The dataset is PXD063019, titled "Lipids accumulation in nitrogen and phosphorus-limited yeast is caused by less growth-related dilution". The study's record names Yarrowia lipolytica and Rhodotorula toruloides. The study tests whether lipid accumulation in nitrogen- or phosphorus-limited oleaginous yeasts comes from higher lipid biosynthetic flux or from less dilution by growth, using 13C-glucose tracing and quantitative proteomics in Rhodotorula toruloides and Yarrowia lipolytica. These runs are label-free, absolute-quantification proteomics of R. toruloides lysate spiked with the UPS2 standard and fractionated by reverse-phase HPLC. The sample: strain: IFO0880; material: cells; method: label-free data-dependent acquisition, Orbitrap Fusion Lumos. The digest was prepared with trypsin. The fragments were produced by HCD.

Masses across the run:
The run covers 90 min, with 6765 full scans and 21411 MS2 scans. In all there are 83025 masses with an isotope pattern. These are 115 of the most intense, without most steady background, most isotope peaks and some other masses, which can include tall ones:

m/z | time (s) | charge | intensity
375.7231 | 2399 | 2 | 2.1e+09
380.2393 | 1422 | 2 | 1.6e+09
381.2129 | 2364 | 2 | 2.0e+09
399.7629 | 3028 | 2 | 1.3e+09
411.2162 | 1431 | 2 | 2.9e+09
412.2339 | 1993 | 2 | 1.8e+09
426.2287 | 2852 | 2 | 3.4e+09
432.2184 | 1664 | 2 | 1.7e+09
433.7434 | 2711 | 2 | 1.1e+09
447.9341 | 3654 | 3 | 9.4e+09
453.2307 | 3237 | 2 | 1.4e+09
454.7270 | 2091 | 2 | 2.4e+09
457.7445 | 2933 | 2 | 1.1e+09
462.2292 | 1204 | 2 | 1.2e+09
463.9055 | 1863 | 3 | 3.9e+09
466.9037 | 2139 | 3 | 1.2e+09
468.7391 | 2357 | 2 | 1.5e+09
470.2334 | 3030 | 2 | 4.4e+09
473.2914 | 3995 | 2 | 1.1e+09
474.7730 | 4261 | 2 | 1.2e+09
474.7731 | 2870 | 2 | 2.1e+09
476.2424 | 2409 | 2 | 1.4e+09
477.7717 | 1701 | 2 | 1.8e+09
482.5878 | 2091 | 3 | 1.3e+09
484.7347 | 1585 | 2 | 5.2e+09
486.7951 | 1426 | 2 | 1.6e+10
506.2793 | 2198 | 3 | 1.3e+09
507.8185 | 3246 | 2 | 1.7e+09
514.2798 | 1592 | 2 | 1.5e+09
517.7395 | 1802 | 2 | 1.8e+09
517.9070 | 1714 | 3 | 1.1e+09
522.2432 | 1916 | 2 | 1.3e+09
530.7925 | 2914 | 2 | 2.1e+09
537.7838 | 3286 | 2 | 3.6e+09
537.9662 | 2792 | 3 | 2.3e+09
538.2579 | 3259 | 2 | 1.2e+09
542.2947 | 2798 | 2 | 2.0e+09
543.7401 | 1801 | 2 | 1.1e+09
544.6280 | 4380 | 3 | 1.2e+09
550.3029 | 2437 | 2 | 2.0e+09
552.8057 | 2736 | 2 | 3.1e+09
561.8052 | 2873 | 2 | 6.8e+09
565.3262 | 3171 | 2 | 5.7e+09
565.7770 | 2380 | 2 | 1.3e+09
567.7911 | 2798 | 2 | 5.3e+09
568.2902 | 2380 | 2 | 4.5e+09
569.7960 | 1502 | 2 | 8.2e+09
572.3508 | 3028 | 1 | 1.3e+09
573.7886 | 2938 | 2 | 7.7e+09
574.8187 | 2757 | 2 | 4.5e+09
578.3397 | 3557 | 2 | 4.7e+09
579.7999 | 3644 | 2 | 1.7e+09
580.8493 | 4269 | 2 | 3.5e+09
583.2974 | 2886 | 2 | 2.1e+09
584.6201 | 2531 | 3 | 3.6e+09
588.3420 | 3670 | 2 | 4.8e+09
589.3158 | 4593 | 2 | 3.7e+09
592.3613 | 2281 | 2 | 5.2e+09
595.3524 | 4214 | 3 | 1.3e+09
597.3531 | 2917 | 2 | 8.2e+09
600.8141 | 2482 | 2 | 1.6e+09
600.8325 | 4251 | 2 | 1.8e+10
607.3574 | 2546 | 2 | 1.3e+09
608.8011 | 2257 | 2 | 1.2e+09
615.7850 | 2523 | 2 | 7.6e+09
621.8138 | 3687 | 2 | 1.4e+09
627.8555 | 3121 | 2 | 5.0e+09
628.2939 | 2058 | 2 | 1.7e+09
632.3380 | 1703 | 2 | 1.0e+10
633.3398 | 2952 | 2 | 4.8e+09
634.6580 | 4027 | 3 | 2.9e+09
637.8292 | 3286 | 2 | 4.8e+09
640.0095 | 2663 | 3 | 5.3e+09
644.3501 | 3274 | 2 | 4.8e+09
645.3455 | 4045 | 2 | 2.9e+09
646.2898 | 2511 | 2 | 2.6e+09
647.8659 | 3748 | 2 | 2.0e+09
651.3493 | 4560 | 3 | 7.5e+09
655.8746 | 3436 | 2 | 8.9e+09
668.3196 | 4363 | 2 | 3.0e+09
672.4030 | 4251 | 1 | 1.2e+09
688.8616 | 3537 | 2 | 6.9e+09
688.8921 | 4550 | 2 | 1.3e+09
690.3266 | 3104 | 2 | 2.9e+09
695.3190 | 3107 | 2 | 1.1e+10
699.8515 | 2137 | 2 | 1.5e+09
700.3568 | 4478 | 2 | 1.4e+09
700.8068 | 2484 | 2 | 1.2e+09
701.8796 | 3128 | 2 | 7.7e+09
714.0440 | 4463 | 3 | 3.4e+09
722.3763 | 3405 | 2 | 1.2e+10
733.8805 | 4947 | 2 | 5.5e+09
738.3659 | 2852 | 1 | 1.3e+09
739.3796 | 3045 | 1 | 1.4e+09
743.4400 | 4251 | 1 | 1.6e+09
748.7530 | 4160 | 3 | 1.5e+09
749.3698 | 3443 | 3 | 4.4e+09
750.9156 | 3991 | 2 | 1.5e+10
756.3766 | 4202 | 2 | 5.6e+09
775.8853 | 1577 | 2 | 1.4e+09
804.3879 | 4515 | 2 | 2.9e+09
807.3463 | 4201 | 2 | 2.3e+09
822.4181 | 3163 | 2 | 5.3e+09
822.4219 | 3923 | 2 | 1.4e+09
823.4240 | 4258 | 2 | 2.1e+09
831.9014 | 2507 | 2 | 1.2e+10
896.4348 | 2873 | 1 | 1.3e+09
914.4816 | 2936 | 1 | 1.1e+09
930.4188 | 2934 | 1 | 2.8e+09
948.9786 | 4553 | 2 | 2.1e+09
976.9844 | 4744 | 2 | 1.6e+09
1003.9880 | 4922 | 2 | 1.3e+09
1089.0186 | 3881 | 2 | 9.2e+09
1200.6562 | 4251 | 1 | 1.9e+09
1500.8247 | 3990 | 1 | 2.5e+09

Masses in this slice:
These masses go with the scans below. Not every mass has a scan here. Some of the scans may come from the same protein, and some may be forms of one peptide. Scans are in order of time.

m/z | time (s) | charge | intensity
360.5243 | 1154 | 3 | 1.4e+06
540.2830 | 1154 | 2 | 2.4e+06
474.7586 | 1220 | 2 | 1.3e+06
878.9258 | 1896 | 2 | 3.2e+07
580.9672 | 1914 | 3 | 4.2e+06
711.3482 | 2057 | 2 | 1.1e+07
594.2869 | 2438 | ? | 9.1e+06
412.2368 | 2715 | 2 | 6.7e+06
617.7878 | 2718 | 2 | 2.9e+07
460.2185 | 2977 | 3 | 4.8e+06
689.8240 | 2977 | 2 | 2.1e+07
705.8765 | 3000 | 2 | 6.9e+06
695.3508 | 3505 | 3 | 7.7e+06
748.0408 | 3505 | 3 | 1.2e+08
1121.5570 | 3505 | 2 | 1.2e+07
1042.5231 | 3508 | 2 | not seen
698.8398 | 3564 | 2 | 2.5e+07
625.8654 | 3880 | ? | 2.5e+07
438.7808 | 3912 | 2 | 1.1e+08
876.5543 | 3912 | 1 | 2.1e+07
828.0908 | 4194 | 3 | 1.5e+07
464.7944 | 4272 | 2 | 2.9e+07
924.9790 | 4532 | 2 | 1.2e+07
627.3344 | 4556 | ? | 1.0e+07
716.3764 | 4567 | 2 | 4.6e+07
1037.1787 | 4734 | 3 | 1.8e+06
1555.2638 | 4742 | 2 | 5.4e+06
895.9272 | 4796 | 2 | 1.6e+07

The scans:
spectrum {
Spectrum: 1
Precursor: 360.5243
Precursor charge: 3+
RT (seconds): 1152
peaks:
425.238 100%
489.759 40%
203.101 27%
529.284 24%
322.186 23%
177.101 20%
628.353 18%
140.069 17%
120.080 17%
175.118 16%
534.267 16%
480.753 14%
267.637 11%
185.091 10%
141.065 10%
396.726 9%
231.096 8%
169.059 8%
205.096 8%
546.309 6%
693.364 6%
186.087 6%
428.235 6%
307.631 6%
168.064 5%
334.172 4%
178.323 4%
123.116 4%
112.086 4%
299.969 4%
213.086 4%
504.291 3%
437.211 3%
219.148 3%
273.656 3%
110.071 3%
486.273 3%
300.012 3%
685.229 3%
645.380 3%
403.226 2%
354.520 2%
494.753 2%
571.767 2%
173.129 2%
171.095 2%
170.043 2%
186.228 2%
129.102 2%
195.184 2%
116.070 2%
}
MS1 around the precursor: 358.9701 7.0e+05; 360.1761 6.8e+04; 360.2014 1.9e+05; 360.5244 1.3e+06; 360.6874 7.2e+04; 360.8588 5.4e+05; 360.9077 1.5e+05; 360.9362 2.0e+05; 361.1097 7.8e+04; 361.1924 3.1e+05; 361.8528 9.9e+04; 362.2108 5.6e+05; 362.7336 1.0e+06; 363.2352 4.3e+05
Best hit: TEGFVTNRR
Estimated probability: 98%
Fragment annotation:
425.238 → y7++
489.759 → y8++
203.101 → a2
529.284 → y4-NH3
177.101 → internal-GF-CO
628.353 → y5-NH3
120.080 → Imm-F
175.118 → y1
480.753 → y8-H2O++
396.726 → y6++
231.096 → b2
205.096 → internal-GF
546.309 → y4
428.235 → y3-NH3
112.086 → Imm-R-NH3
213.086 → b2-H2O
273.656 → y4++
645.380 → y5
354.520 → precursor-H2O+++

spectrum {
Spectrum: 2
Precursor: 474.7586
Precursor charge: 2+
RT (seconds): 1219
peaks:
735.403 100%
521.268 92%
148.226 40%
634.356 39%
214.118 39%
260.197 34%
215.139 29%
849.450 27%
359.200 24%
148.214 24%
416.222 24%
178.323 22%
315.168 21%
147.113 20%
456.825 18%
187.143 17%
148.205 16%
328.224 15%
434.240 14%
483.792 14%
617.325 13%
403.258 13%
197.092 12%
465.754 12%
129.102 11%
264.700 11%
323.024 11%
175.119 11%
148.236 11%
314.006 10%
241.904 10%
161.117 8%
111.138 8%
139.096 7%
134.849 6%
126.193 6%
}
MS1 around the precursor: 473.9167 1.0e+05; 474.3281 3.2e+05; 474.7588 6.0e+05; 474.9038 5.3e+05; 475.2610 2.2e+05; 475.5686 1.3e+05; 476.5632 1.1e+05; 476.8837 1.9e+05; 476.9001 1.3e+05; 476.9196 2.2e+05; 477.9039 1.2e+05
Best hit: VNTLSTTGR
Estimated probability: 98%
Fragment annotation:
735.403 → y7
521.268 → y5
634.356 → y6
214.118 → b2
215.139 → internal-TL
849.450 → y8
359.200 → y7-H2O++
416.222 → y4-H2O
315.168 → b3
434.240 → y4
617.325 → y6-NH3
197.092 → b2-NH3
465.754 → precursor-H2O++
175.119 → y1

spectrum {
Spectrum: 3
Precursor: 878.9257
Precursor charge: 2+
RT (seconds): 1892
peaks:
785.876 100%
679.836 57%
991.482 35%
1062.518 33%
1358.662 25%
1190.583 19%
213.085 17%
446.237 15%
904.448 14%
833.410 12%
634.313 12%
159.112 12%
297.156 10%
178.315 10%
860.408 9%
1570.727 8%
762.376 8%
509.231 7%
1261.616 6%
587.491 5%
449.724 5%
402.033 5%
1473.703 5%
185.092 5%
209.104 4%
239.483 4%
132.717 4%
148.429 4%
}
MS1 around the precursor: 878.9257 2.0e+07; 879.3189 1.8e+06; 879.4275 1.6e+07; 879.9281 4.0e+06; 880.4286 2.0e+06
Best hit: SVPDPAQASAAQSTPSSR
Estimated probability: 99%
Fragment annotation:
785.876 → y16++
679.836 → y14++
991.482 → y10
1062.518 → y11
1358.662 → y14
1190.583 → y12
213.085 → internal-PD
446.237 → y4
904.448 → y9
833.410 → y8
634.313 → y6
159.112 → a2
297.156 → internal-PAQ
1570.727 → y16
762.376 → y7
1261.616 → y13
1473.703 → y15
185.092 → internal-PS

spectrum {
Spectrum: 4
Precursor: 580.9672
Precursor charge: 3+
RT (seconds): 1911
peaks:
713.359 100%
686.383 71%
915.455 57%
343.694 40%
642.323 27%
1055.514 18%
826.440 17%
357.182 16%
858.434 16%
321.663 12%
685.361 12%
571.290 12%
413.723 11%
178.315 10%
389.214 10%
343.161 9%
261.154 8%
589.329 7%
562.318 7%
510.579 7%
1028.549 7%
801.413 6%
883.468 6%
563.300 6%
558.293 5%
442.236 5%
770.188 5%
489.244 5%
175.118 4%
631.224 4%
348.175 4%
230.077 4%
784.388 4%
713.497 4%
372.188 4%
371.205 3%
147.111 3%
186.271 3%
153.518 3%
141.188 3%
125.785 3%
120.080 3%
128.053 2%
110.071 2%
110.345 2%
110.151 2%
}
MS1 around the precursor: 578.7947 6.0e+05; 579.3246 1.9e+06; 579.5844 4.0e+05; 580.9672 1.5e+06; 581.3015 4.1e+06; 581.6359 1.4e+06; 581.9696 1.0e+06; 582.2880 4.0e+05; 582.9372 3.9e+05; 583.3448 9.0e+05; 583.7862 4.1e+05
Best hit: SRPTEAALGGDPSIQNK
Estimated probability: 99%
Fragment annotation:
713.359 → b7
686.383 → y6
915.455 → y9
343.694 → y6++
642.323 → b6
1055.514 → b11
826.440 → b8
357.182 → b7++
858.434 → y8
321.663 → b6++
685.361 → a7
571.290 → b5
413.723 → b8++
389.214 → y3
343.161 → internal-LGGD
261.154 → y2
589.329 → y5
1028.549 → y10
801.413 → y7
883.468 → b9
442.236 → b4
348.175 → b7-H2O++
230.077 → internal-GGD
784.388 → y7-NH3
372.188 → y3-NH3
371.205 → y3-H2O
147.111 → y1

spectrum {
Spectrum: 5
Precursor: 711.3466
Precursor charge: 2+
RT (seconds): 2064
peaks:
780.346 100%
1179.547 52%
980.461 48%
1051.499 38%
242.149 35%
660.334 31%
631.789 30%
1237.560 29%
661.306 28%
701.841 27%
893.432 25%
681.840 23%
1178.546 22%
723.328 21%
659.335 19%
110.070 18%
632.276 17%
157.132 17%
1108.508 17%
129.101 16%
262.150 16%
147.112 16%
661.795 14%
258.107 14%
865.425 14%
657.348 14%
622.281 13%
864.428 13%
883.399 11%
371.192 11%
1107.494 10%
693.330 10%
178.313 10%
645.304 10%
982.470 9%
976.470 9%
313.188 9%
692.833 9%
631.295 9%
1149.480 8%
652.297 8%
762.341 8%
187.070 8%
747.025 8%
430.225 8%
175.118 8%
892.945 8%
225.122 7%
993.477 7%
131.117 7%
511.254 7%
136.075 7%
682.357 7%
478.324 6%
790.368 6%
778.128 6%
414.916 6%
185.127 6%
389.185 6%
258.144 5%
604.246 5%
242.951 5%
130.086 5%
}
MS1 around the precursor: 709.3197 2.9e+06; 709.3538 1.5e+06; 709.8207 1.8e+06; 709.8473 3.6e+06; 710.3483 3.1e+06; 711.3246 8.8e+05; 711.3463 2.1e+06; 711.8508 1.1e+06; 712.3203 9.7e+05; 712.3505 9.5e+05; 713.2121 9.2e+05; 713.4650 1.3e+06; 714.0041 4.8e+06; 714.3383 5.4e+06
Best hit: ALGEASIGTSASDSR
Estimated probability: 99%
Fragment annotation:
780.346 → y8
980.461 → y10
1051.499 → y11
242.149 → b3
1237.560 → y13
893.432 → y9
723.328 → y7
157.132 → a2
262.150 → y2
258.107 → internal-GEA
622.281 → y6
371.192 → b4
762.341 → y8-H2O
175.118 → y1
511.254 → b6-H2O
185.127 → b2
258.144 → internal-SIG

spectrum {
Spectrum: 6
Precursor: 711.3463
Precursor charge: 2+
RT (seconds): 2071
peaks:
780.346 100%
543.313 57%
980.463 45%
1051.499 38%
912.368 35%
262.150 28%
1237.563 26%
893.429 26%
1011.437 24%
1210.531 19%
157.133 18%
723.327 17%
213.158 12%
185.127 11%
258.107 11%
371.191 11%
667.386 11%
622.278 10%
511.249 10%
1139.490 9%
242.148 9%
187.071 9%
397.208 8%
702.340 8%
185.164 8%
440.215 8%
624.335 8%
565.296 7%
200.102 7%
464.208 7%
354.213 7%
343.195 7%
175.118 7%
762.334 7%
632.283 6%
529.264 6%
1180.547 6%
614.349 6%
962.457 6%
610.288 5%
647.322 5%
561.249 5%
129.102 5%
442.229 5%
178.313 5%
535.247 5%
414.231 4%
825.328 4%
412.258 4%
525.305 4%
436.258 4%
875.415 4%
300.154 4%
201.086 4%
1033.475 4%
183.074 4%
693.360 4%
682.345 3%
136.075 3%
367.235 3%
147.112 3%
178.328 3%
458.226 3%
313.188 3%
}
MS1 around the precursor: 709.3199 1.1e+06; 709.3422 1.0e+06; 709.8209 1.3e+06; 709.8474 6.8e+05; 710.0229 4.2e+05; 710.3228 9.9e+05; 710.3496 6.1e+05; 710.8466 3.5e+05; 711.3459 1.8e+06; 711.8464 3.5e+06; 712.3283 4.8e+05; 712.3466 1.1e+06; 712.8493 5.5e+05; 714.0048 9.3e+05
Same precursor as scan 5 and at about the same time. The peaks in common include scan 5's y2, y6, y7, y8, y9, y10, y11 and y13.
Best hit: ALGEASIGTSASDSR
Estimated probability: 99%
Fragment annotation:
780.346 → y8
980.463 → y10
1051.499 → y11
262.150 → y2
1237.563 → y13
893.429 → y9
157.133 → a2
723.327 → y7
185.127 → b2
258.107 → internal-GEA
371.191 → b4
622.278 → y6
511.249 → b6-H2O
242.148 → b3
187.071 → internal-GE
702.340 → precursor-H2O++
624.335 → b7-H2O
464.208 → y4
343.195 → a4
175.118 → y1
762.334 → y8-H2O
529.264 → b6
1180.547 → y12
962.457 → y10-H2O
442.229 → b5
535.247 → y5
414.231 → a5
875.415 → y9-H2O
300.154 → internal-LGE
201.086 → internal-EA
183.074 → internal-EA-H2O

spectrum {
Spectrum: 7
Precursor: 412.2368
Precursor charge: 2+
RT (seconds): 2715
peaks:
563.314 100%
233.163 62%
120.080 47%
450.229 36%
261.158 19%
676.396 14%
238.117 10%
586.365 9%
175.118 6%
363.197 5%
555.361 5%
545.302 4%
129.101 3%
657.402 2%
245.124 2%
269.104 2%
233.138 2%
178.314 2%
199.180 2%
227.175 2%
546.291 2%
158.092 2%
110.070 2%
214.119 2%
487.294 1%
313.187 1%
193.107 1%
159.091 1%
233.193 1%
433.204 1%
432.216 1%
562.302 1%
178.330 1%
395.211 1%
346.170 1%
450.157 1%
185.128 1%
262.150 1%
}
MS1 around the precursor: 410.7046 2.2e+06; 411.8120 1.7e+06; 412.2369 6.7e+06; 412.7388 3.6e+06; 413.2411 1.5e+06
Best hit: FLLSTSR
Estimated probability: 99%
Fragment annotation:
563.314 → y5
233.163 → a2
120.080 → Imm-F
450.229 → y4
261.158 → b2
676.396 → y6
175.118 → y1
363.197 → y3
545.302 → y5-H2O
245.124 → y2-NH3
199.180 → internal-LL-CO
227.175 → internal-LL
546.291 → y5-NH3
158.092 → y1-NH3
433.204 → y4-NH3
432.216 → y4-H2O
346.170 → y3-NH3
262.150 → y2

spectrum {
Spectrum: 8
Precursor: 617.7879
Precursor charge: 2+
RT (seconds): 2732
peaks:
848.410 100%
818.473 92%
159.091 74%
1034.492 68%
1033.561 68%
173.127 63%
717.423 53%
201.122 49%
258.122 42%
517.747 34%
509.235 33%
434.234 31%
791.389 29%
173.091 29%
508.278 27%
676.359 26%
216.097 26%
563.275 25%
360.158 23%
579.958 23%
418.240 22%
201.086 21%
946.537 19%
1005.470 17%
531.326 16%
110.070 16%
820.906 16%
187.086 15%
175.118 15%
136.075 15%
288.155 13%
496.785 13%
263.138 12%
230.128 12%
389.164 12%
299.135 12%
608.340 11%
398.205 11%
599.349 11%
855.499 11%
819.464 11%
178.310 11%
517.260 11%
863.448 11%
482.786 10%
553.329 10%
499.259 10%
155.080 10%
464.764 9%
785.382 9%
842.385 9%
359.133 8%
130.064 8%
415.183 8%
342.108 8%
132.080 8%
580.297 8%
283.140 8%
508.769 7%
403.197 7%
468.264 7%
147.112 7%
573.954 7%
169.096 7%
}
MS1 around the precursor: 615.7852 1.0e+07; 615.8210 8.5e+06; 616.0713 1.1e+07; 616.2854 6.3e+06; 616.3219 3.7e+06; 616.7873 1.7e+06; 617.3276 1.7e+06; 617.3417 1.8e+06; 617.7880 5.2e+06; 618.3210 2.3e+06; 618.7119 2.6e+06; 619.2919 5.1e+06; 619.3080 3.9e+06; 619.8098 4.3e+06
Best hit: AEWGDLETTGR
Estimated probability: 99%
Fragment annotation:
848.410 → y8
159.091 → Imm-W
1034.492 → y9
517.747 → y9++
509.235 → y9-NH3++
434.234 → y4
791.389 → y7
173.091 → a2
676.359 → y6
563.275 → y5
201.086 → b2
175.118 → y1
389.164 → internal-ETTG
359.133 → internal-WGD
415.183 → internal-GDLE
Probably mixed in: SLSQTVSLTAAR (2+), giving b2 201.122, b3 288.155, y4 418.240, b5 517.260, y5 531.326, y7 717.423, y8 818.473, y10 1033.561

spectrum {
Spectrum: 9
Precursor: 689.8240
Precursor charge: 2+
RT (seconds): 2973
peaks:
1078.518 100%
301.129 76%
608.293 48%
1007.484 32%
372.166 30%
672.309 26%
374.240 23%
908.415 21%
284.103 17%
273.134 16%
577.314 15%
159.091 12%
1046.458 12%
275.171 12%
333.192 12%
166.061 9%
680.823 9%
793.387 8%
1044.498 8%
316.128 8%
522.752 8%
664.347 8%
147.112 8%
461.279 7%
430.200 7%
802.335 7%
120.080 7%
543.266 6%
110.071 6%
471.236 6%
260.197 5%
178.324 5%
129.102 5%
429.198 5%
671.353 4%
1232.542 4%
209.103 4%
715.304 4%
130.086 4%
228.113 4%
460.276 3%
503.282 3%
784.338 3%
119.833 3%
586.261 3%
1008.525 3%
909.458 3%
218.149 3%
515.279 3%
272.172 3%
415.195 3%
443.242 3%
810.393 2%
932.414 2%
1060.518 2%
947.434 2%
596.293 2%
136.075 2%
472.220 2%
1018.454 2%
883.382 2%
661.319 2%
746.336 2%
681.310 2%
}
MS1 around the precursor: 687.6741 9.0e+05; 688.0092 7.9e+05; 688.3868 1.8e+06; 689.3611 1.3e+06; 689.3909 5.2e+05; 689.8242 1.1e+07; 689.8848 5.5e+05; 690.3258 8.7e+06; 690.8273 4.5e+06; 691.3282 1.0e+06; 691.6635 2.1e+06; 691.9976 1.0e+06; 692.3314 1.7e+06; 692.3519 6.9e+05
Best hit: YHAVDESPFWK
Estimated probability: 99%
Fragment annotation:
1078.518 → y9
301.129 → b2
608.293 → y10++
1007.484 → y8
372.166 → b3
908.415 → y7
273.134 → a2
577.314 → y4
159.091 → Imm-W
1046.458 → b9
333.192 → y2
680.823 → precursor-H2O++
793.387 → y6
664.347 → y5
147.112 → y1
802.335 → b7
120.080 → Imm-F
110.071 → Imm-H
471.236 → b4
129.102 → y1-H2O
1232.542 → b10
209.103 → internal-HA
715.304 → b6
130.086 → y1-NH3
586.261 → b5
443.242 → a4
1060.518 → y9-H2O
136.075 → Imm-Y
681.310 → precursor-NH3++

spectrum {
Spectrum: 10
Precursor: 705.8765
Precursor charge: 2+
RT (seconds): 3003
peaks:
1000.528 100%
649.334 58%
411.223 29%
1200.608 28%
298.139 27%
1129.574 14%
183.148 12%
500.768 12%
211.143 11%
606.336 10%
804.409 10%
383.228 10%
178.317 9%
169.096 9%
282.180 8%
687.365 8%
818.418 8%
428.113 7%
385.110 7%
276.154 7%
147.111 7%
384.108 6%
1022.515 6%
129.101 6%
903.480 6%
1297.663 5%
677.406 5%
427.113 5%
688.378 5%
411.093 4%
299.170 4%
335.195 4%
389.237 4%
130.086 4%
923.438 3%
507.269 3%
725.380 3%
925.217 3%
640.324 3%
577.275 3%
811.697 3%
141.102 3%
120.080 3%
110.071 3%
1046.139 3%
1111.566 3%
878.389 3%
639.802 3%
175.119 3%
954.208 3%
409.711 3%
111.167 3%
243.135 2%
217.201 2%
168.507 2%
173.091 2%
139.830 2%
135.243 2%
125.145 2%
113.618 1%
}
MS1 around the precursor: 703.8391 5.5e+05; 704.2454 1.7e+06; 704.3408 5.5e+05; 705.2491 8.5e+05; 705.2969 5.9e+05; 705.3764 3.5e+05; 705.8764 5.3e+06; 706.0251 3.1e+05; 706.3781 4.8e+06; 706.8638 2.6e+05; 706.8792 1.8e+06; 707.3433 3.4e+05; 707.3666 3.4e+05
Best hit: LPAEPVSNDVLEK
Estimated probability: 99%
Fragment annotation:
1000.528 → y9
649.334 → y12++
411.223 → b4
1200.608 → y11
298.139 → internal-PAE
1129.574 → y10
183.148 → a2
500.768 → y9++
211.143 → b2
804.409 → y7
383.228 → a4
169.096 → internal-PA
282.180 → b3
276.154 → y2
147.111 → y1
1022.515 → b10
129.101 → y1-H2O
903.480 → y8
1297.663 → y12
389.237 → y3
130.086 → y1-NH3
923.438 → b9
640.324 → y12-H2O++
141.102 → internal-PA-CO
1111.566 → y10-H2O
243.135 → internal-LE

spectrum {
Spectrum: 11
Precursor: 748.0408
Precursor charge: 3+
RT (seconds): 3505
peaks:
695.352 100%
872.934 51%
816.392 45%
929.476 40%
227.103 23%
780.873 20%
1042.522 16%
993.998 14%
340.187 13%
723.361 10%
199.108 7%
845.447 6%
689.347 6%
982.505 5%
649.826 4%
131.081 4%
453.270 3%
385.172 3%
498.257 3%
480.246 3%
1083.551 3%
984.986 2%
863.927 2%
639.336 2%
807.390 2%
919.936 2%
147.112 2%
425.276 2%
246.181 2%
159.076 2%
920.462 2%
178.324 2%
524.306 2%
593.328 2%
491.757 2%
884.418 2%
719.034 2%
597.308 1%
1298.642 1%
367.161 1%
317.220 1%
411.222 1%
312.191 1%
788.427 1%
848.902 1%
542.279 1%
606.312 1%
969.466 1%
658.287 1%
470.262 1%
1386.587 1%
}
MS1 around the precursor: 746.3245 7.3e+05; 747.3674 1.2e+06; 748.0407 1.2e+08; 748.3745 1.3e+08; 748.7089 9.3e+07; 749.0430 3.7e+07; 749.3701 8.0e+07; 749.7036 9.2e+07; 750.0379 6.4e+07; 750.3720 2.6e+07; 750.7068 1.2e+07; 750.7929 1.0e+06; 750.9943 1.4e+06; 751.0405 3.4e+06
Best hit: SAPEILADFSQTHGGTNQAAVK
Estimated probability: 99%
Fragment annotation:
695.352 → y20+++
872.934 → y17++
816.392 → y16++
929.476 → y18++
227.103 → internal-PE
780.873 → y15++
1042.522 → y20++
993.998 → y19++
340.187 → internal-PEI
723.361 → y14++
199.108 → internal-PE-CO
845.447 → y9
982.505 → y10
649.826 → y13++
131.081 → a2
453.270 → internal-PEIL
385.172 → b4
498.257 → b5
480.246 → b5-H2O
1083.551 → y11
984.986 → y19-H2O++
863.927 → y17-H2O++
639.336 → internal-PEILAD
807.390 → y16-H2O++
147.112 → y1
246.181 → y2
159.076 → b2
920.462 → y18-H2O++
524.306 → internal-PEILA
593.328 → b6-H2O
491.757 → y10++
719.034 → y21+++
597.308 → y12-H2O++
1298.642 → y13
367.161 → b4-H2O
317.220 → y3
411.222 → internal-APEI
788.427 → y8
542.279 → y11++
606.312 → y12++
470.262 → a5

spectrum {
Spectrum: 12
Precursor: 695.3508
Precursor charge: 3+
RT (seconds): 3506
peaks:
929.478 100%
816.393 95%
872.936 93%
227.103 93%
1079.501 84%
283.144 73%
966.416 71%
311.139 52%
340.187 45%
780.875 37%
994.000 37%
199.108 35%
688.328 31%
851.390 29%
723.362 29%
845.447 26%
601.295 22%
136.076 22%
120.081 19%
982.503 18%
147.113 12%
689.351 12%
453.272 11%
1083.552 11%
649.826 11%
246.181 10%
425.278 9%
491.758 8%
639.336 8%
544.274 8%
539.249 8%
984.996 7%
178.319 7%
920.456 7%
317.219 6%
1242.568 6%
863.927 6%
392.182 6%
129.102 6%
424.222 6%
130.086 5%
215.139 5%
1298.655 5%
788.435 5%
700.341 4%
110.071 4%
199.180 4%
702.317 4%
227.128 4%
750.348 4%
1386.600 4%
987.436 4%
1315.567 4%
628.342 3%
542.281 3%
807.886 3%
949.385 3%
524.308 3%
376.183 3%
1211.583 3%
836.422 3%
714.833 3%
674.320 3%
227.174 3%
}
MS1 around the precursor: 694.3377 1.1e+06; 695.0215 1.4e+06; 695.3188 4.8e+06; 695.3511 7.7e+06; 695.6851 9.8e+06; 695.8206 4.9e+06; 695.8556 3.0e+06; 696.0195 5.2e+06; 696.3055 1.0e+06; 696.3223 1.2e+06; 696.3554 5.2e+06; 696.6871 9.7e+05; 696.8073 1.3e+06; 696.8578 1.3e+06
Relative to scan 11, the neutral mass is about 158.07 Da lighter. The two peak together, so the shorter may have broken off the longer in the ion source. Shared peaks include scan 11's y13, y13++, y14++, y15++, y16++, y17++, y18++ and y19++. Moved by the same mass: scan 11's b4 to 227.103 (b2 here), b5 to 340.187 (b3 here).
Best hit: PEILADFSQTHGGTNQAAVK
Estimated probability: 99%
Fragment annotation:
929.478 → y18++
816.393 → y16++
872.936 → y17++
227.103 → b2
340.187 → b3
780.875 → y15++
994.000 → y19++
199.108 → a2
723.362 → y14++
845.447 → y9
120.081 → Imm-F
982.503 → y10
147.113 → y1
689.351 → precursor-H2O+++
453.272 → b4
1083.552 → y11
649.826 → y13++
246.181 → y2
425.278 → a4
491.758 → y10++
639.336 → b6
984.996 → y19-H2O++
317.219 → y3
863.927 → y17-H2O++
129.102 → y1-H2O
130.086 → y1-NH3
1298.655 → y13
110.071 → Imm-H
199.180 → internal-IL-CO
542.281 → y11++
807.886 → y16-NH3++
524.308 → b5
227.174 → internal-IL

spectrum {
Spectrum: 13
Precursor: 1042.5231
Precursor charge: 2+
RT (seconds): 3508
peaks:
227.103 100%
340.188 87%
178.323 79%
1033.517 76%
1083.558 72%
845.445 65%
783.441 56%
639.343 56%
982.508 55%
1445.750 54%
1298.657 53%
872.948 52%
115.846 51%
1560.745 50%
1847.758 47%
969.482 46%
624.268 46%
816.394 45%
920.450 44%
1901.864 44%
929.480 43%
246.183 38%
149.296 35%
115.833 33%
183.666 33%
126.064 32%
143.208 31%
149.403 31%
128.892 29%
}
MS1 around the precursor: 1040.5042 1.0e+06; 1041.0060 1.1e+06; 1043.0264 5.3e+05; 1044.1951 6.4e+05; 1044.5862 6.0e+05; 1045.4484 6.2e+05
Same neutral mass as scan 12, at another charge and at about the same time. The peaks in common include scan 12's y2, y9, y10, y11, y13, y16++, y17++ and y18++.
Best hit: PEILADFSQTHGGTNQAAVK
Estimated probability: 99%
Fragment annotation:
227.103 → b2
340.188 → b3
1033.517 → precursor-H2O++
1083.558 → y11
845.445 → y9
639.343 → b6
982.508 → y10
1298.657 → y13
872.948 → y17++
1560.745 → y15
969.482 → b19++
816.394 → y16++
929.480 → y18++
246.183 → y2

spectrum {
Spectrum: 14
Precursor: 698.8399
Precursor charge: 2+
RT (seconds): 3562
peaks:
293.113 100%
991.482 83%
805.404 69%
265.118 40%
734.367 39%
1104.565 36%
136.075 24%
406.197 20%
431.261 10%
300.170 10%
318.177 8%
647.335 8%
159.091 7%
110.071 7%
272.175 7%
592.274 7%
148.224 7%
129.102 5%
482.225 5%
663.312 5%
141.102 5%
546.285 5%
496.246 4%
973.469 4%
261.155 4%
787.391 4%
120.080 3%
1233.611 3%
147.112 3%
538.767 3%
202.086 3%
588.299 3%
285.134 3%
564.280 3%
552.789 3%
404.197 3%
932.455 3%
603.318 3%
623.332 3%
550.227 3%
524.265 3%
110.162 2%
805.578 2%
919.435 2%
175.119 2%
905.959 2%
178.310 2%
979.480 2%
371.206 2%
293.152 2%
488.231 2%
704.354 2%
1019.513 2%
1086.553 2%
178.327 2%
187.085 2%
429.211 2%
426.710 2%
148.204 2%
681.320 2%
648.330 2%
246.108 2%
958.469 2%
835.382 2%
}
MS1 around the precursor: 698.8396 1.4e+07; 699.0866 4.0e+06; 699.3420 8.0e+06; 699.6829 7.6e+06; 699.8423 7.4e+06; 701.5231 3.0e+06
Best hit: YEIWASTDLGNK
Estimated probability: 99%
Fragment annotation:
293.113 → b2
991.482 → y9
805.404 → y8
265.118 → a2
734.367 → y7
1104.565 → y10
136.075 → Imm-Y
406.197 → b3
431.261 → y4
300.170 → internal-IW
318.177 → y3
647.335 → y6
159.091 → Imm-W
272.175 → internal-IW-CO
592.274 → b4
129.102 → y1-H2O
663.312 → b5
546.285 → y5
496.246 → y9++
973.469 → y9-H2O
261.155 → y2
787.391 → y8-H2O
1233.611 → y11
147.112 → y1
564.280 → a4
552.789 → y10++
371.206 → internal-IWA
1086.553 → y10-H2O
429.211 → internal-EIW

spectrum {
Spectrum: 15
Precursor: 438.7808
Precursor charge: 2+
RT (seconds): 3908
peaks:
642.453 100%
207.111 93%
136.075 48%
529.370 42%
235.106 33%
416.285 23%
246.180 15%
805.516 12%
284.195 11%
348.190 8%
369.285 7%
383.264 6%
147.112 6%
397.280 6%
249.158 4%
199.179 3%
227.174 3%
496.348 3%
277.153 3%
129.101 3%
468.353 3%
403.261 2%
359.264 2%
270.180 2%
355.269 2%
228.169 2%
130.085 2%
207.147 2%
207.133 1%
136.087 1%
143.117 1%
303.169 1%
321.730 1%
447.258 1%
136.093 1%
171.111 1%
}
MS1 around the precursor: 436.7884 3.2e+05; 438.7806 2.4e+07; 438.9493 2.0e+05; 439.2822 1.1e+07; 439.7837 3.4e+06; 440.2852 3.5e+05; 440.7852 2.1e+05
Best hit: AYLLGIVK
Estimated probability: 99%
Fragment annotation:
642.453 → y6
207.111 → a2
136.075 → Imm-Y
529.370 → y5
235.106 → b2
416.285 → y4
246.180 → y2
805.516 → y7
284.195 → internal-LLG
348.190 → b3
383.264 → internal-LGIV
147.112 → y1
397.280 → internal-LLGI
249.158 → internal-YL-CO
199.179 → internal-LL-CO
227.174 → internal-LL
277.153 → internal-YL
129.101 → y1-H2O
403.261 → y7++
359.264 → y3
270.180 → internal-GIV
228.169 → y2-H2O
130.085 → y1-NH3
143.117 → internal-LG-CO
321.730 → y6++
447.258 → internal-YLLG
171.111 → internal-LG

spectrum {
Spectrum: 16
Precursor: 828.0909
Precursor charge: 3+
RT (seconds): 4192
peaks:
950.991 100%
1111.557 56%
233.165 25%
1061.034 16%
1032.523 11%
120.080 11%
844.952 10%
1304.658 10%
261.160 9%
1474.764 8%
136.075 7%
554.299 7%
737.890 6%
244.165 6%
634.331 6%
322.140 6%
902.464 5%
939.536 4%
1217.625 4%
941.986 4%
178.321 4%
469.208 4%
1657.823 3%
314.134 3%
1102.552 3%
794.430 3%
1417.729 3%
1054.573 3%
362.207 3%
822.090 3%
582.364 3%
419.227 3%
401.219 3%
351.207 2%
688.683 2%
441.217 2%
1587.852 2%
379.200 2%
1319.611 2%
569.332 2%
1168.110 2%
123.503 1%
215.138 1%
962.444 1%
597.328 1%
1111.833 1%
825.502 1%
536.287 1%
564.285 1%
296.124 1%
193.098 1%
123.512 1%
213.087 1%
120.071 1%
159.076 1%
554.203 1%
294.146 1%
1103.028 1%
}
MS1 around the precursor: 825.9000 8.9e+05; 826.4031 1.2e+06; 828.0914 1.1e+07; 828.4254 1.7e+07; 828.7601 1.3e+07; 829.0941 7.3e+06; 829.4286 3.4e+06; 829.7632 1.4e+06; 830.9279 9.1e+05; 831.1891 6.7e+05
Best hit: FITGYPDTLGLSYDNSRPQLPK
Estimated probability: 99%
Fragment annotation:
950.991 → y17++
1111.557 → y20++
233.165 → a2
1061.034 → y19++
1032.523 → y18++
120.080 → Imm-F
844.952 → y15++
1304.658 → y11
261.160 → b2
1474.764 → y13
136.075 → Imm-Y
737.890 → y13++
244.165 → y2
322.140 → internal-TGY
902.464 → y16++
939.536 → y8
1217.625 → y10
941.986 → y17-H2O++
314.134 → internal-PDT
1102.552 → y20-H2O++
794.430 → y14++
1054.573 → y9
362.207 → b3
822.090 → precursor-H2O+++
582.364 → y5
419.227 → b4
401.219 → b4-H2O
1587.852 → y14
1168.110 → y21++
215.138 → internal-IT
597.328 → internal-PDTLGL
825.502 → y7
564.285 → b5-H2O
296.124 → internal-PDT-H2O
213.087 → internal-PD
159.076 → internal-TG

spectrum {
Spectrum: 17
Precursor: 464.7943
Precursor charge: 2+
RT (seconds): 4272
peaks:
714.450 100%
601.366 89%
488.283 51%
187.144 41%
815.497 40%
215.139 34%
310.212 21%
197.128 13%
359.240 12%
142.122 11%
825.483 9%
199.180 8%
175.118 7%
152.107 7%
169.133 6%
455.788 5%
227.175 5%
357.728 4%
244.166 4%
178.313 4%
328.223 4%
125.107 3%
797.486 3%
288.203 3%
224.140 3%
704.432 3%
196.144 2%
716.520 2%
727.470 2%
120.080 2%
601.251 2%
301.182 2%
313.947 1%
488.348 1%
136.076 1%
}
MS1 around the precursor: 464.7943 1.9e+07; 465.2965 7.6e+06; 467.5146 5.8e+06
Best hit: LTILEALR
Estimated probability: 99%
Fragment annotation:
714.450 → y6
601.366 → y5
488.283 → y4
187.144 → a2
815.497 → y7
215.139 → b2
310.212 → b3-H2O
197.128 → b2-H2O
359.240 → y3
199.180 → internal-IL-CO
175.118 → y1
455.788 → precursor-H2O++
227.175 → internal-IL
357.728 → y6++
328.223 → b3
797.486 → y7-H2O
288.203 → y2

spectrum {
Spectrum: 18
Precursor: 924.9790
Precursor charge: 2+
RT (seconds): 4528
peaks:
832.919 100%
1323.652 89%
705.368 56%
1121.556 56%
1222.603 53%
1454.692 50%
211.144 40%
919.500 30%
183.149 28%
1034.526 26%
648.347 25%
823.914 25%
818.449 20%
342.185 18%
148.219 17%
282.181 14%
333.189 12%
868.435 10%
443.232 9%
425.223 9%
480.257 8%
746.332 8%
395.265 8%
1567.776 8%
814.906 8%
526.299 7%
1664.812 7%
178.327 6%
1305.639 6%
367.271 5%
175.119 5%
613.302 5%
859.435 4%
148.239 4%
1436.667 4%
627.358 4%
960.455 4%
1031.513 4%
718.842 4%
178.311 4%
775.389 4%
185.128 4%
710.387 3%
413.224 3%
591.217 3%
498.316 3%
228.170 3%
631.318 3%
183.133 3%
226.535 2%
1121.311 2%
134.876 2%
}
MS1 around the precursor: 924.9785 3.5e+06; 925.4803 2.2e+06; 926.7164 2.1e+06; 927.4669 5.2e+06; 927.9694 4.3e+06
Best hit: LAPLMTTSDTLGPAFGTR
Estimated probability: 99%
Fragment annotation:
832.919 → y16++
1323.652 → y13
705.368 → y7
1121.556 → y11
1222.603 → y12
1454.692 → y14
211.144 → internal-PL
919.500 → y9
183.149 → internal-PL-CO
1034.526 → y10
648.347 → y6
823.914 → y16-H2O++
818.449 → y8
342.185 → internal-PLM
282.181 → b3
333.189 → y3
868.435 → y17++
443.232 → internal-PLMT
480.257 → y4
395.265 → b4
1567.776 → y15
1305.639 → y13-H2O
367.271 → a4
175.119 → y1
859.435 → y17-H2O++
627.358 → b6
1031.513 → b10
718.842 → y14-H2O++
775.389 → y15-H2O++
185.128 → b2
710.387 → b7-H2O
413.224 → internal-APLM
631.318 → y6-NH3

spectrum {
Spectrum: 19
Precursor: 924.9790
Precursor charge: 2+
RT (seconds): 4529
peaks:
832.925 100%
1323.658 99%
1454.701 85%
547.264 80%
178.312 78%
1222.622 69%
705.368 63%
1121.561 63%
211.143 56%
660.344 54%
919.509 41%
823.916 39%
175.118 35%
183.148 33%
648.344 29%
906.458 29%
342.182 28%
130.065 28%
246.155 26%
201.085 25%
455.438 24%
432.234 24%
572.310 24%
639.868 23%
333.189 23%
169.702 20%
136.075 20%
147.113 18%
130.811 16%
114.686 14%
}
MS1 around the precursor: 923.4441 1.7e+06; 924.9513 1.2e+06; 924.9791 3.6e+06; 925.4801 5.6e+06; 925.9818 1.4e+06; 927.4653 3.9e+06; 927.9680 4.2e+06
The same precursor as scan 18 and at about the same time. Shared peaks include scan 18's y6, y7, y9, y11, y12, y13, y14 and y16++.
Best hit: LAPLMTTSDTLGPAFGTR
Estimated probability: 99%
Fragment annotation:
832.925 → y16++
1323.658 → y13
1454.701 → y14
1222.622 → y12
705.368 → y7
1121.561 → y11
211.143 → internal-PL
919.509 → y9
823.916 → y16-H2O++
175.118 → y1
183.148 → internal-PL-CO
648.344 → y6
333.189 → y3

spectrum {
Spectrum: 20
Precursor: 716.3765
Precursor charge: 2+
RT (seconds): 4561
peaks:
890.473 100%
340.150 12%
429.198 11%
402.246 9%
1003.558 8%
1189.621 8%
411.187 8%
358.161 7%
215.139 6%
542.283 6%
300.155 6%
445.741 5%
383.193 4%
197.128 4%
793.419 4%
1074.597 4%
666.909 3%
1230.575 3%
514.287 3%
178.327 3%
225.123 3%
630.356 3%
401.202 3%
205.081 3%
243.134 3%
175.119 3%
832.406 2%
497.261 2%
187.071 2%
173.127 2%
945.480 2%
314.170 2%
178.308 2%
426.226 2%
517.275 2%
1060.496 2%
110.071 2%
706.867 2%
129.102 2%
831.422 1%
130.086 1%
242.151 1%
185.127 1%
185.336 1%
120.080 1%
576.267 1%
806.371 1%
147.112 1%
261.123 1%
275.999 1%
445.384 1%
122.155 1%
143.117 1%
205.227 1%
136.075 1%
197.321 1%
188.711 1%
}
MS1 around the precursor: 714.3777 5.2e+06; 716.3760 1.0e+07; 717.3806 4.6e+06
Best hit: ELDALPYLDGVAR
Estimated probability: 99%
Fragment annotation:
890.473 → y8
340.150 → b3-H2O
429.198 → b4
402.246 → y4
1003.558 → y9
1189.621 → y11
411.187 → b4-H2O
358.161 → b3
215.139 → a2
542.283 → b5
300.155 → internal-LDA
445.741 → y8++
793.419 → y7
1074.597 → y10
514.287 → a5
225.123 → b2-H2O
630.356 → y6
401.202 → a4
243.134 → b2
175.119 → y1
187.071 → internal-DA
517.275 → y5
185.127 → internal-AL
261.123 → internal-PY
136.075 → Imm-Y

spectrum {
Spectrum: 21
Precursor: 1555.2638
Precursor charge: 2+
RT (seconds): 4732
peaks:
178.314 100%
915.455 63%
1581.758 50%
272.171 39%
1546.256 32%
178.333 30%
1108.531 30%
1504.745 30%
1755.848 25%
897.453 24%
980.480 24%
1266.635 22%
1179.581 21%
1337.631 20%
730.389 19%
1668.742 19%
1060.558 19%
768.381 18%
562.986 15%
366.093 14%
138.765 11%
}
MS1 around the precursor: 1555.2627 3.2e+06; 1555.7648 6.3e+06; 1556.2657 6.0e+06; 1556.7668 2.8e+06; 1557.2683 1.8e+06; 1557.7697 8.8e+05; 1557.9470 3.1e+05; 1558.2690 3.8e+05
Best hit: TPPLSANSFPTQLSSPFASAGASYQTTQPR
Estimated probability: 90%
Fragment annotation:
915.455 → b9
1581.758 → y15
272.171 → y2
1546.256 → precursor-H2O++
1108.531 → y10
1504.745 → y29++
1755.848 → y17
897.453 → b9-H2O
980.480 → y8
1179.581 → y11
1337.631 → y13
730.389 → y6
768.381 → b8

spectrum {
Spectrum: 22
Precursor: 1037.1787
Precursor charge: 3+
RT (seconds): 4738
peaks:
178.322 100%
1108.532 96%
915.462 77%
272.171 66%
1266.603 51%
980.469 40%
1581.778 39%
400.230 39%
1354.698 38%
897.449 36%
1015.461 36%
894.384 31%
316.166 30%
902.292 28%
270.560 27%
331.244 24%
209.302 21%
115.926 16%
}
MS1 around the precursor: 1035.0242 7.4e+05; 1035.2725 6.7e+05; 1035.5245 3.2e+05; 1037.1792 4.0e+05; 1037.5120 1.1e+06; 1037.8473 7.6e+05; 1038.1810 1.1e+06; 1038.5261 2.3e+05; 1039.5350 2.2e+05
Same neutral mass as scan 21, in a different charge state and at about the same time. Shared peaks include scan 21's b9, y2, y8, y10 and y15.
Best hit: TPPLSANSFPTQLSSPFASAGASYQTTQPR
Estimated probability: 90%
Fragment annotation:
1108.532 → y10
915.462 → b9
272.171 → y2
1266.603 → y12
980.469 → y8
1581.778 → y15
400.230 → y3
1354.698 → b13
897.449 → b9-H2O
316.166 → internal-PFA

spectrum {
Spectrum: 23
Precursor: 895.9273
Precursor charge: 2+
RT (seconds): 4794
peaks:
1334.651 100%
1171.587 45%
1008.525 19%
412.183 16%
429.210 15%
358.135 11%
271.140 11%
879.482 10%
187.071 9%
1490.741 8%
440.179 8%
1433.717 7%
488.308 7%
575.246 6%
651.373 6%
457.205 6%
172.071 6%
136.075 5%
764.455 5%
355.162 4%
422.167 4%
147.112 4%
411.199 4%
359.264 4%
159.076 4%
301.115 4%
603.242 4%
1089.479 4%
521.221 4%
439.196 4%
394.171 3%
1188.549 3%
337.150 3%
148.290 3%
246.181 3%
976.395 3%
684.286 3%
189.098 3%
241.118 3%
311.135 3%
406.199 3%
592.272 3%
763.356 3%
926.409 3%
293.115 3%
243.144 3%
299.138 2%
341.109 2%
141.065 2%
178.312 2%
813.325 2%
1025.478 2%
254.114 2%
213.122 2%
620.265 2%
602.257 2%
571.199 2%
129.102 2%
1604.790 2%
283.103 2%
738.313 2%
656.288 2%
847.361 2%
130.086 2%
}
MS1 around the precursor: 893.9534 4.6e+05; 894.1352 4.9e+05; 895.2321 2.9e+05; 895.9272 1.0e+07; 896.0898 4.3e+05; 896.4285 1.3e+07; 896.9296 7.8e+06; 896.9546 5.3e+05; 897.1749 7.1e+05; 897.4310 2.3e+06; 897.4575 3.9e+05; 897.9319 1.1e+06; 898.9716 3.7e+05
Best hit: GENGVYYEDLYELVK
Estimated probability: 99%
Fragment annotation:
1334.651 → y10
1171.587 → y9
1008.525 → y8
429.210 → a5
358.135 → b4
271.140 → internal-NGV
879.482 → y7
187.071 → b2
1490.741 → y12
440.179 → b5-NH3
1433.717 → y11
488.308 → y4
651.373 → y5
457.205 → b5
172.071 → internal-NG
136.075 → Imm-Y
764.455 → y6
147.112 → y1
359.264 → y3
159.076 → a2
301.115 → b3
603.242 → b6-NH3
521.221 → internal-YEDL
439.196 → b5-H2O
246.181 → y2
406.199 → internal-LYE
592.272 → a6
293.115 → internal-YE
341.109 → b4-NH3
620.265 → b6
602.257 → b6-H2O
571.199 → internal-YYED
129.102 → y1-H2O
1604.790 → y13
283.103 → b3-H2O
130.086 → y1-NH3

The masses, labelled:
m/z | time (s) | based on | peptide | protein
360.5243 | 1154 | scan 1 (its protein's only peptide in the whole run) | TEGFVTNRR | BY PROTMAP: gi|472586672|gb|EMS24191.1| ABC fatty acid transporter [Rhodosporidium toruloides NP11] (A0A0K3C8J8) (rests on one peptide)
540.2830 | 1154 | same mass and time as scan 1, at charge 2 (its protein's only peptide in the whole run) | TEGFVTNRR | BY PROTMAP: gi|472586672|gb|EMS24191.1| ABC fatty acid transporter [Rhodosporidium toruloides NP11] (A0A0K3C8J8) (rests on one peptide)
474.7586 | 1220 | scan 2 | VNTLSTTGR | BY PROTMAP: gi|472587919|gb|EMS25415.1| high-glucose-regulated protein 8 [Rhodosporidium toruloides NP11] gi|647401579|emb|CDR47920.1| RHTO0S15e03664g1_1 [Rhodosporidium toruloides] (A0A0K3CLQ6)
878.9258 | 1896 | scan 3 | SVPDPAQASAAQSTPSSR | BY PROTMAP: gi|472582460|gb|EMS20146.1| amidohydrolase family protein [Rhodosporidium toruloides NP11] gi|647402412|emb|CDR48666.1| RHTO0S19e01992g1_1 [Rhodosporidium toruloides] (A0A0K3CLK1)
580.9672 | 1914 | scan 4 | SRPTEAALGGDPSIQNK | BY PROTMAP: gi|342321228|gb|EGU13163.1| Nucleoporin-interacting protein NIC96 [Rhodotorula glutinis ATCC 204091] (A0A0K3CFL4)
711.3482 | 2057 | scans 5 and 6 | ALGEASIGTSASDSR | BY PROTMAP: gi|342321228|gb|EGU13163.1| Nucleoporin-interacting protein NIC96 [Rhodotorula glutinis ATCC 204091] (A0A0K3CFL4)
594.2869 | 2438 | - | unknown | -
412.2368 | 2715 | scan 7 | FLLSTSR | BY PROTMAP: gi|472582460|gb|EMS20146.1| amidohydrolase family protein [Rhodosporidium toruloides NP11] gi|647402412|emb|CDR48666.1| RHTO0S19e01992g1_1 [Rhodosporidium toruloides] (A0A0K3CLK1)
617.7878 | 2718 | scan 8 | AEWGDLETTGR | BY PROTMAP: gi|472582460|gb|EMS20146.1| amidohydrolase family protein [Rhodosporidium toruloides NP11] gi|647402412|emb|CDR48666.1| RHTO0S19e01992g1_1 [Rhodosporidium toruloides] (A0A0K3CLK1)
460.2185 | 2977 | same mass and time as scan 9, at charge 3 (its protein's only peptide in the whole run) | YHAVDESPFWK | Uncharacterized protein (A0A0K3CCI6) (rests on one peptide)
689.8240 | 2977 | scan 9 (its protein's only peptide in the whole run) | YHAVDESPFWK | Uncharacterized protein (A0A0K3CCI6) (rests on one peptide)
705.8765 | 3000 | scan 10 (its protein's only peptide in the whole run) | LPAEPVSNDVLEK | FGENESH: predicted gene_7.28 protein (A0A0K3CGU0) (rests on one peptide)
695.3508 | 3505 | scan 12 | PEILADFSQTHGGTNQAAVK | BY PROTMAP: gi|472585940|gb|EMS23482.1| Bestrophin/UPF0187 protein [Rhodosporidium toruloides NP11] gi|647395662|emb|CDR37264.1| RHTO0S02e12706g1_1 [Rhodosporidium toruloides] (A0A0K3CDQ6)
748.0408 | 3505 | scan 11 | SAPEILADFSQTHGGTNQAAVK | BY PROTMAP: gi|472585940|gb|EMS23482.1| Bestrophin/UPF0187 protein [Rhodosporidium toruloides NP11] gi|647395662|emb|CDR37264.1| RHTO0S02e12706g1_1 [Rhodosporidium toruloides] (A0A0K3CDQ6)
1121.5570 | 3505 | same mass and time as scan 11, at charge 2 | SAPEILADFSQTHGGTNQAAVK | BY PROTMAP: gi|472585940|gb|EMS23482.1| Bestrophin/UPF0187 protein [Rhodosporidium toruloides NP11] gi|647395662|emb|CDR37264.1| RHTO0S02e12706g1_1 [Rhodosporidium toruloides] (A0A0K3CDQ6)
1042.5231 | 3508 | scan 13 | PEILADFSQTHGGTNQAAVK | BY PROTMAP: gi|472585940|gb|EMS23482.1| Bestrophin/UPF0187 protein [Rhodosporidium toruloides NP11] gi|647395662|emb|CDR37264.1| RHTO0S02e12706g1_1 [Rhodosporidium toruloides] (A0A0K3CDQ6)
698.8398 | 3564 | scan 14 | YEIWASTDLGNK | BY PROTMAP: gi|472587919|gb|EMS25415.1| high-glucose-regulated protein 8 [Rhodosporidium toruloides NP11] gi|647401579|emb|CDR47920.1| RHTO0S15e03664g1_1 [Rhodosporidium toruloides] (A0A0K3CLQ6)
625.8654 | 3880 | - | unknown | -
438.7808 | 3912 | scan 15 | AYLLGIVK | BY PROTMAP: gi|342321228|gb|EGU13163.1| Nucleoporin-interacting protein NIC96 [Rhodotorula glutinis ATCC 204091] (A0A0K3CFL4)
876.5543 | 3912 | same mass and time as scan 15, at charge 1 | AYLLGIVK | BY PROTMAP: gi|342321228|gb|EGU13163.1| Nucleoporin-interacting protein NIC96 [Rhodotorula glutinis ATCC 204091] (A0A0K3CFL4)
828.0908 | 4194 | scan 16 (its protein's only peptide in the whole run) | FITGYPDTLGLSYDNSRPQLPK | Rho-GAP domain-containing protein (A0A0K3C6L9) (rests on one peptide)
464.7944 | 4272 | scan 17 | LTILEALR | BY PROTMAP: gi|472582460|gb|EMS20146.1| amidohydrolase family protein [Rhodosporidium toruloides NP11] gi|647402412|emb|CDR48666.1| RHTO0S19e01992g1_1 [Rhodosporidium toruloides] (A0A0K3CLK1)
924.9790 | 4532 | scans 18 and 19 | LAPLMTTSDTLGPAFGTR | BY PROTMAP: gi|472587919|gb|EMS25415.1| high-glucose-regulated protein 8 [Rhodosporidium toruloides NP11] gi|647401579|emb|CDR47920.1| RHTO0S15e03664g1_1 [Rhodosporidium toruloides] (A0A0K3CLQ6)
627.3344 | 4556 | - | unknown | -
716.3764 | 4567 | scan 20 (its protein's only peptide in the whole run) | ELDALPYLDGVAR | Putative cytochrome P450 (A0A0K3CBG3) (rests on one peptide)
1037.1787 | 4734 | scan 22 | TPPLSANSFPTQLSSPFASAGASYQTTQPR | BY PROTMAP: gi|472587919|gb|EMS25415.1| high-glucose-regulated protein 8 [Rhodosporidium toruloides NP11] gi|647401579|emb|CDR47920.1| RHTO0S15e03664g1_1 [Rhodosporidium toruloides] (A0A0K3CLQ6)
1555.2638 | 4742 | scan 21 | TPPLSANSFPTQLSSPFASAGASYQTTQPR | BY PROTMAP: gi|472587919|gb|EMS25415.1| high-glucose-regulated protein 8 [Rhodosporidium toruloides NP11] gi|647401579|emb|CDR47920.1| RHTO0S15e03664g1_1 [Rhodosporidium toruloides] (A0A0K3CLQ6)
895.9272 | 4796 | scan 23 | GENGVYYEDLYELVK | BY PROTMAP: gi|472585940|gb|EMS23482.1| Bestrophin/UPF0187 protein [Rhodosporidium toruloides NP11] gi|647395662|emb|CDR37264.1| RHTO0S02e12706g1_1 [Rhodosporidium toruloides] (A0A0K3CDQ6)

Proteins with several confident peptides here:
- Scans 2, 14, 18, 19, 21 and 22: 4 peptides of BY PROTMAP: gi|472587919|gb|EMS25415.1| high-glucose-regulated protein 8 [Rhodosporidium toruloides NP11] gi|647401579|emb|CDR47920.1| RHTO0S15e03664g1_1 [Rhodosporidium toruloides] (FGENESH: predicted gene_7.387, A0A0K3CLQ6). These scans cover residues 80-88, 305-334, 629-646 and 893-904 of its 1146 residues.
- Scans 3, 7, 8 and 17: 4 peptides of BY PROTMAP: gi|472582460|gb|EMS20146.1| amidohydrolase family protein [Rhodosporidium toruloides NP11] gi|647402412|emb|CDR48666.1| RHTO0S19e01992g1_1 [Rhodosporidium toruloides] (FGENESH: predicted gene_13.230, A0A0K3CLK1). These scans cover residues 8-25, 117-127, 297-303 and 572-579 of its 660 residues.
- Scans 4, 5, 6 and 15: 3 peptides of BY PROTMAP: gi|342321228|gb|EGU13163.1| Nucleoporin-interacting protein NIC96 [Rhodotorula glutinis ATCC 204091] (FGENESH: predicted gene_7.4, A0A0K3CFL4). These scans cover residues 1070-1084, 1162-1178 and 1514-1521 of its 1753 residues.
- Scans 11, 12, 13 and 23: 3 peptides of BY PROTMAP: gi|472585940|gb|EMS23482.1| Bestrophin/UPF0187 protein [Rhodosporidium toruloides NP11] gi|647395662|emb|CDR37264.1| RHTO0S02e12706g1_1 [Rhodosporidium toruloides] (FGENESH: predicted gene_5.138, A0A0K3CDQ6). These scans cover residues 146-160 and 448-469 of its 519 residues.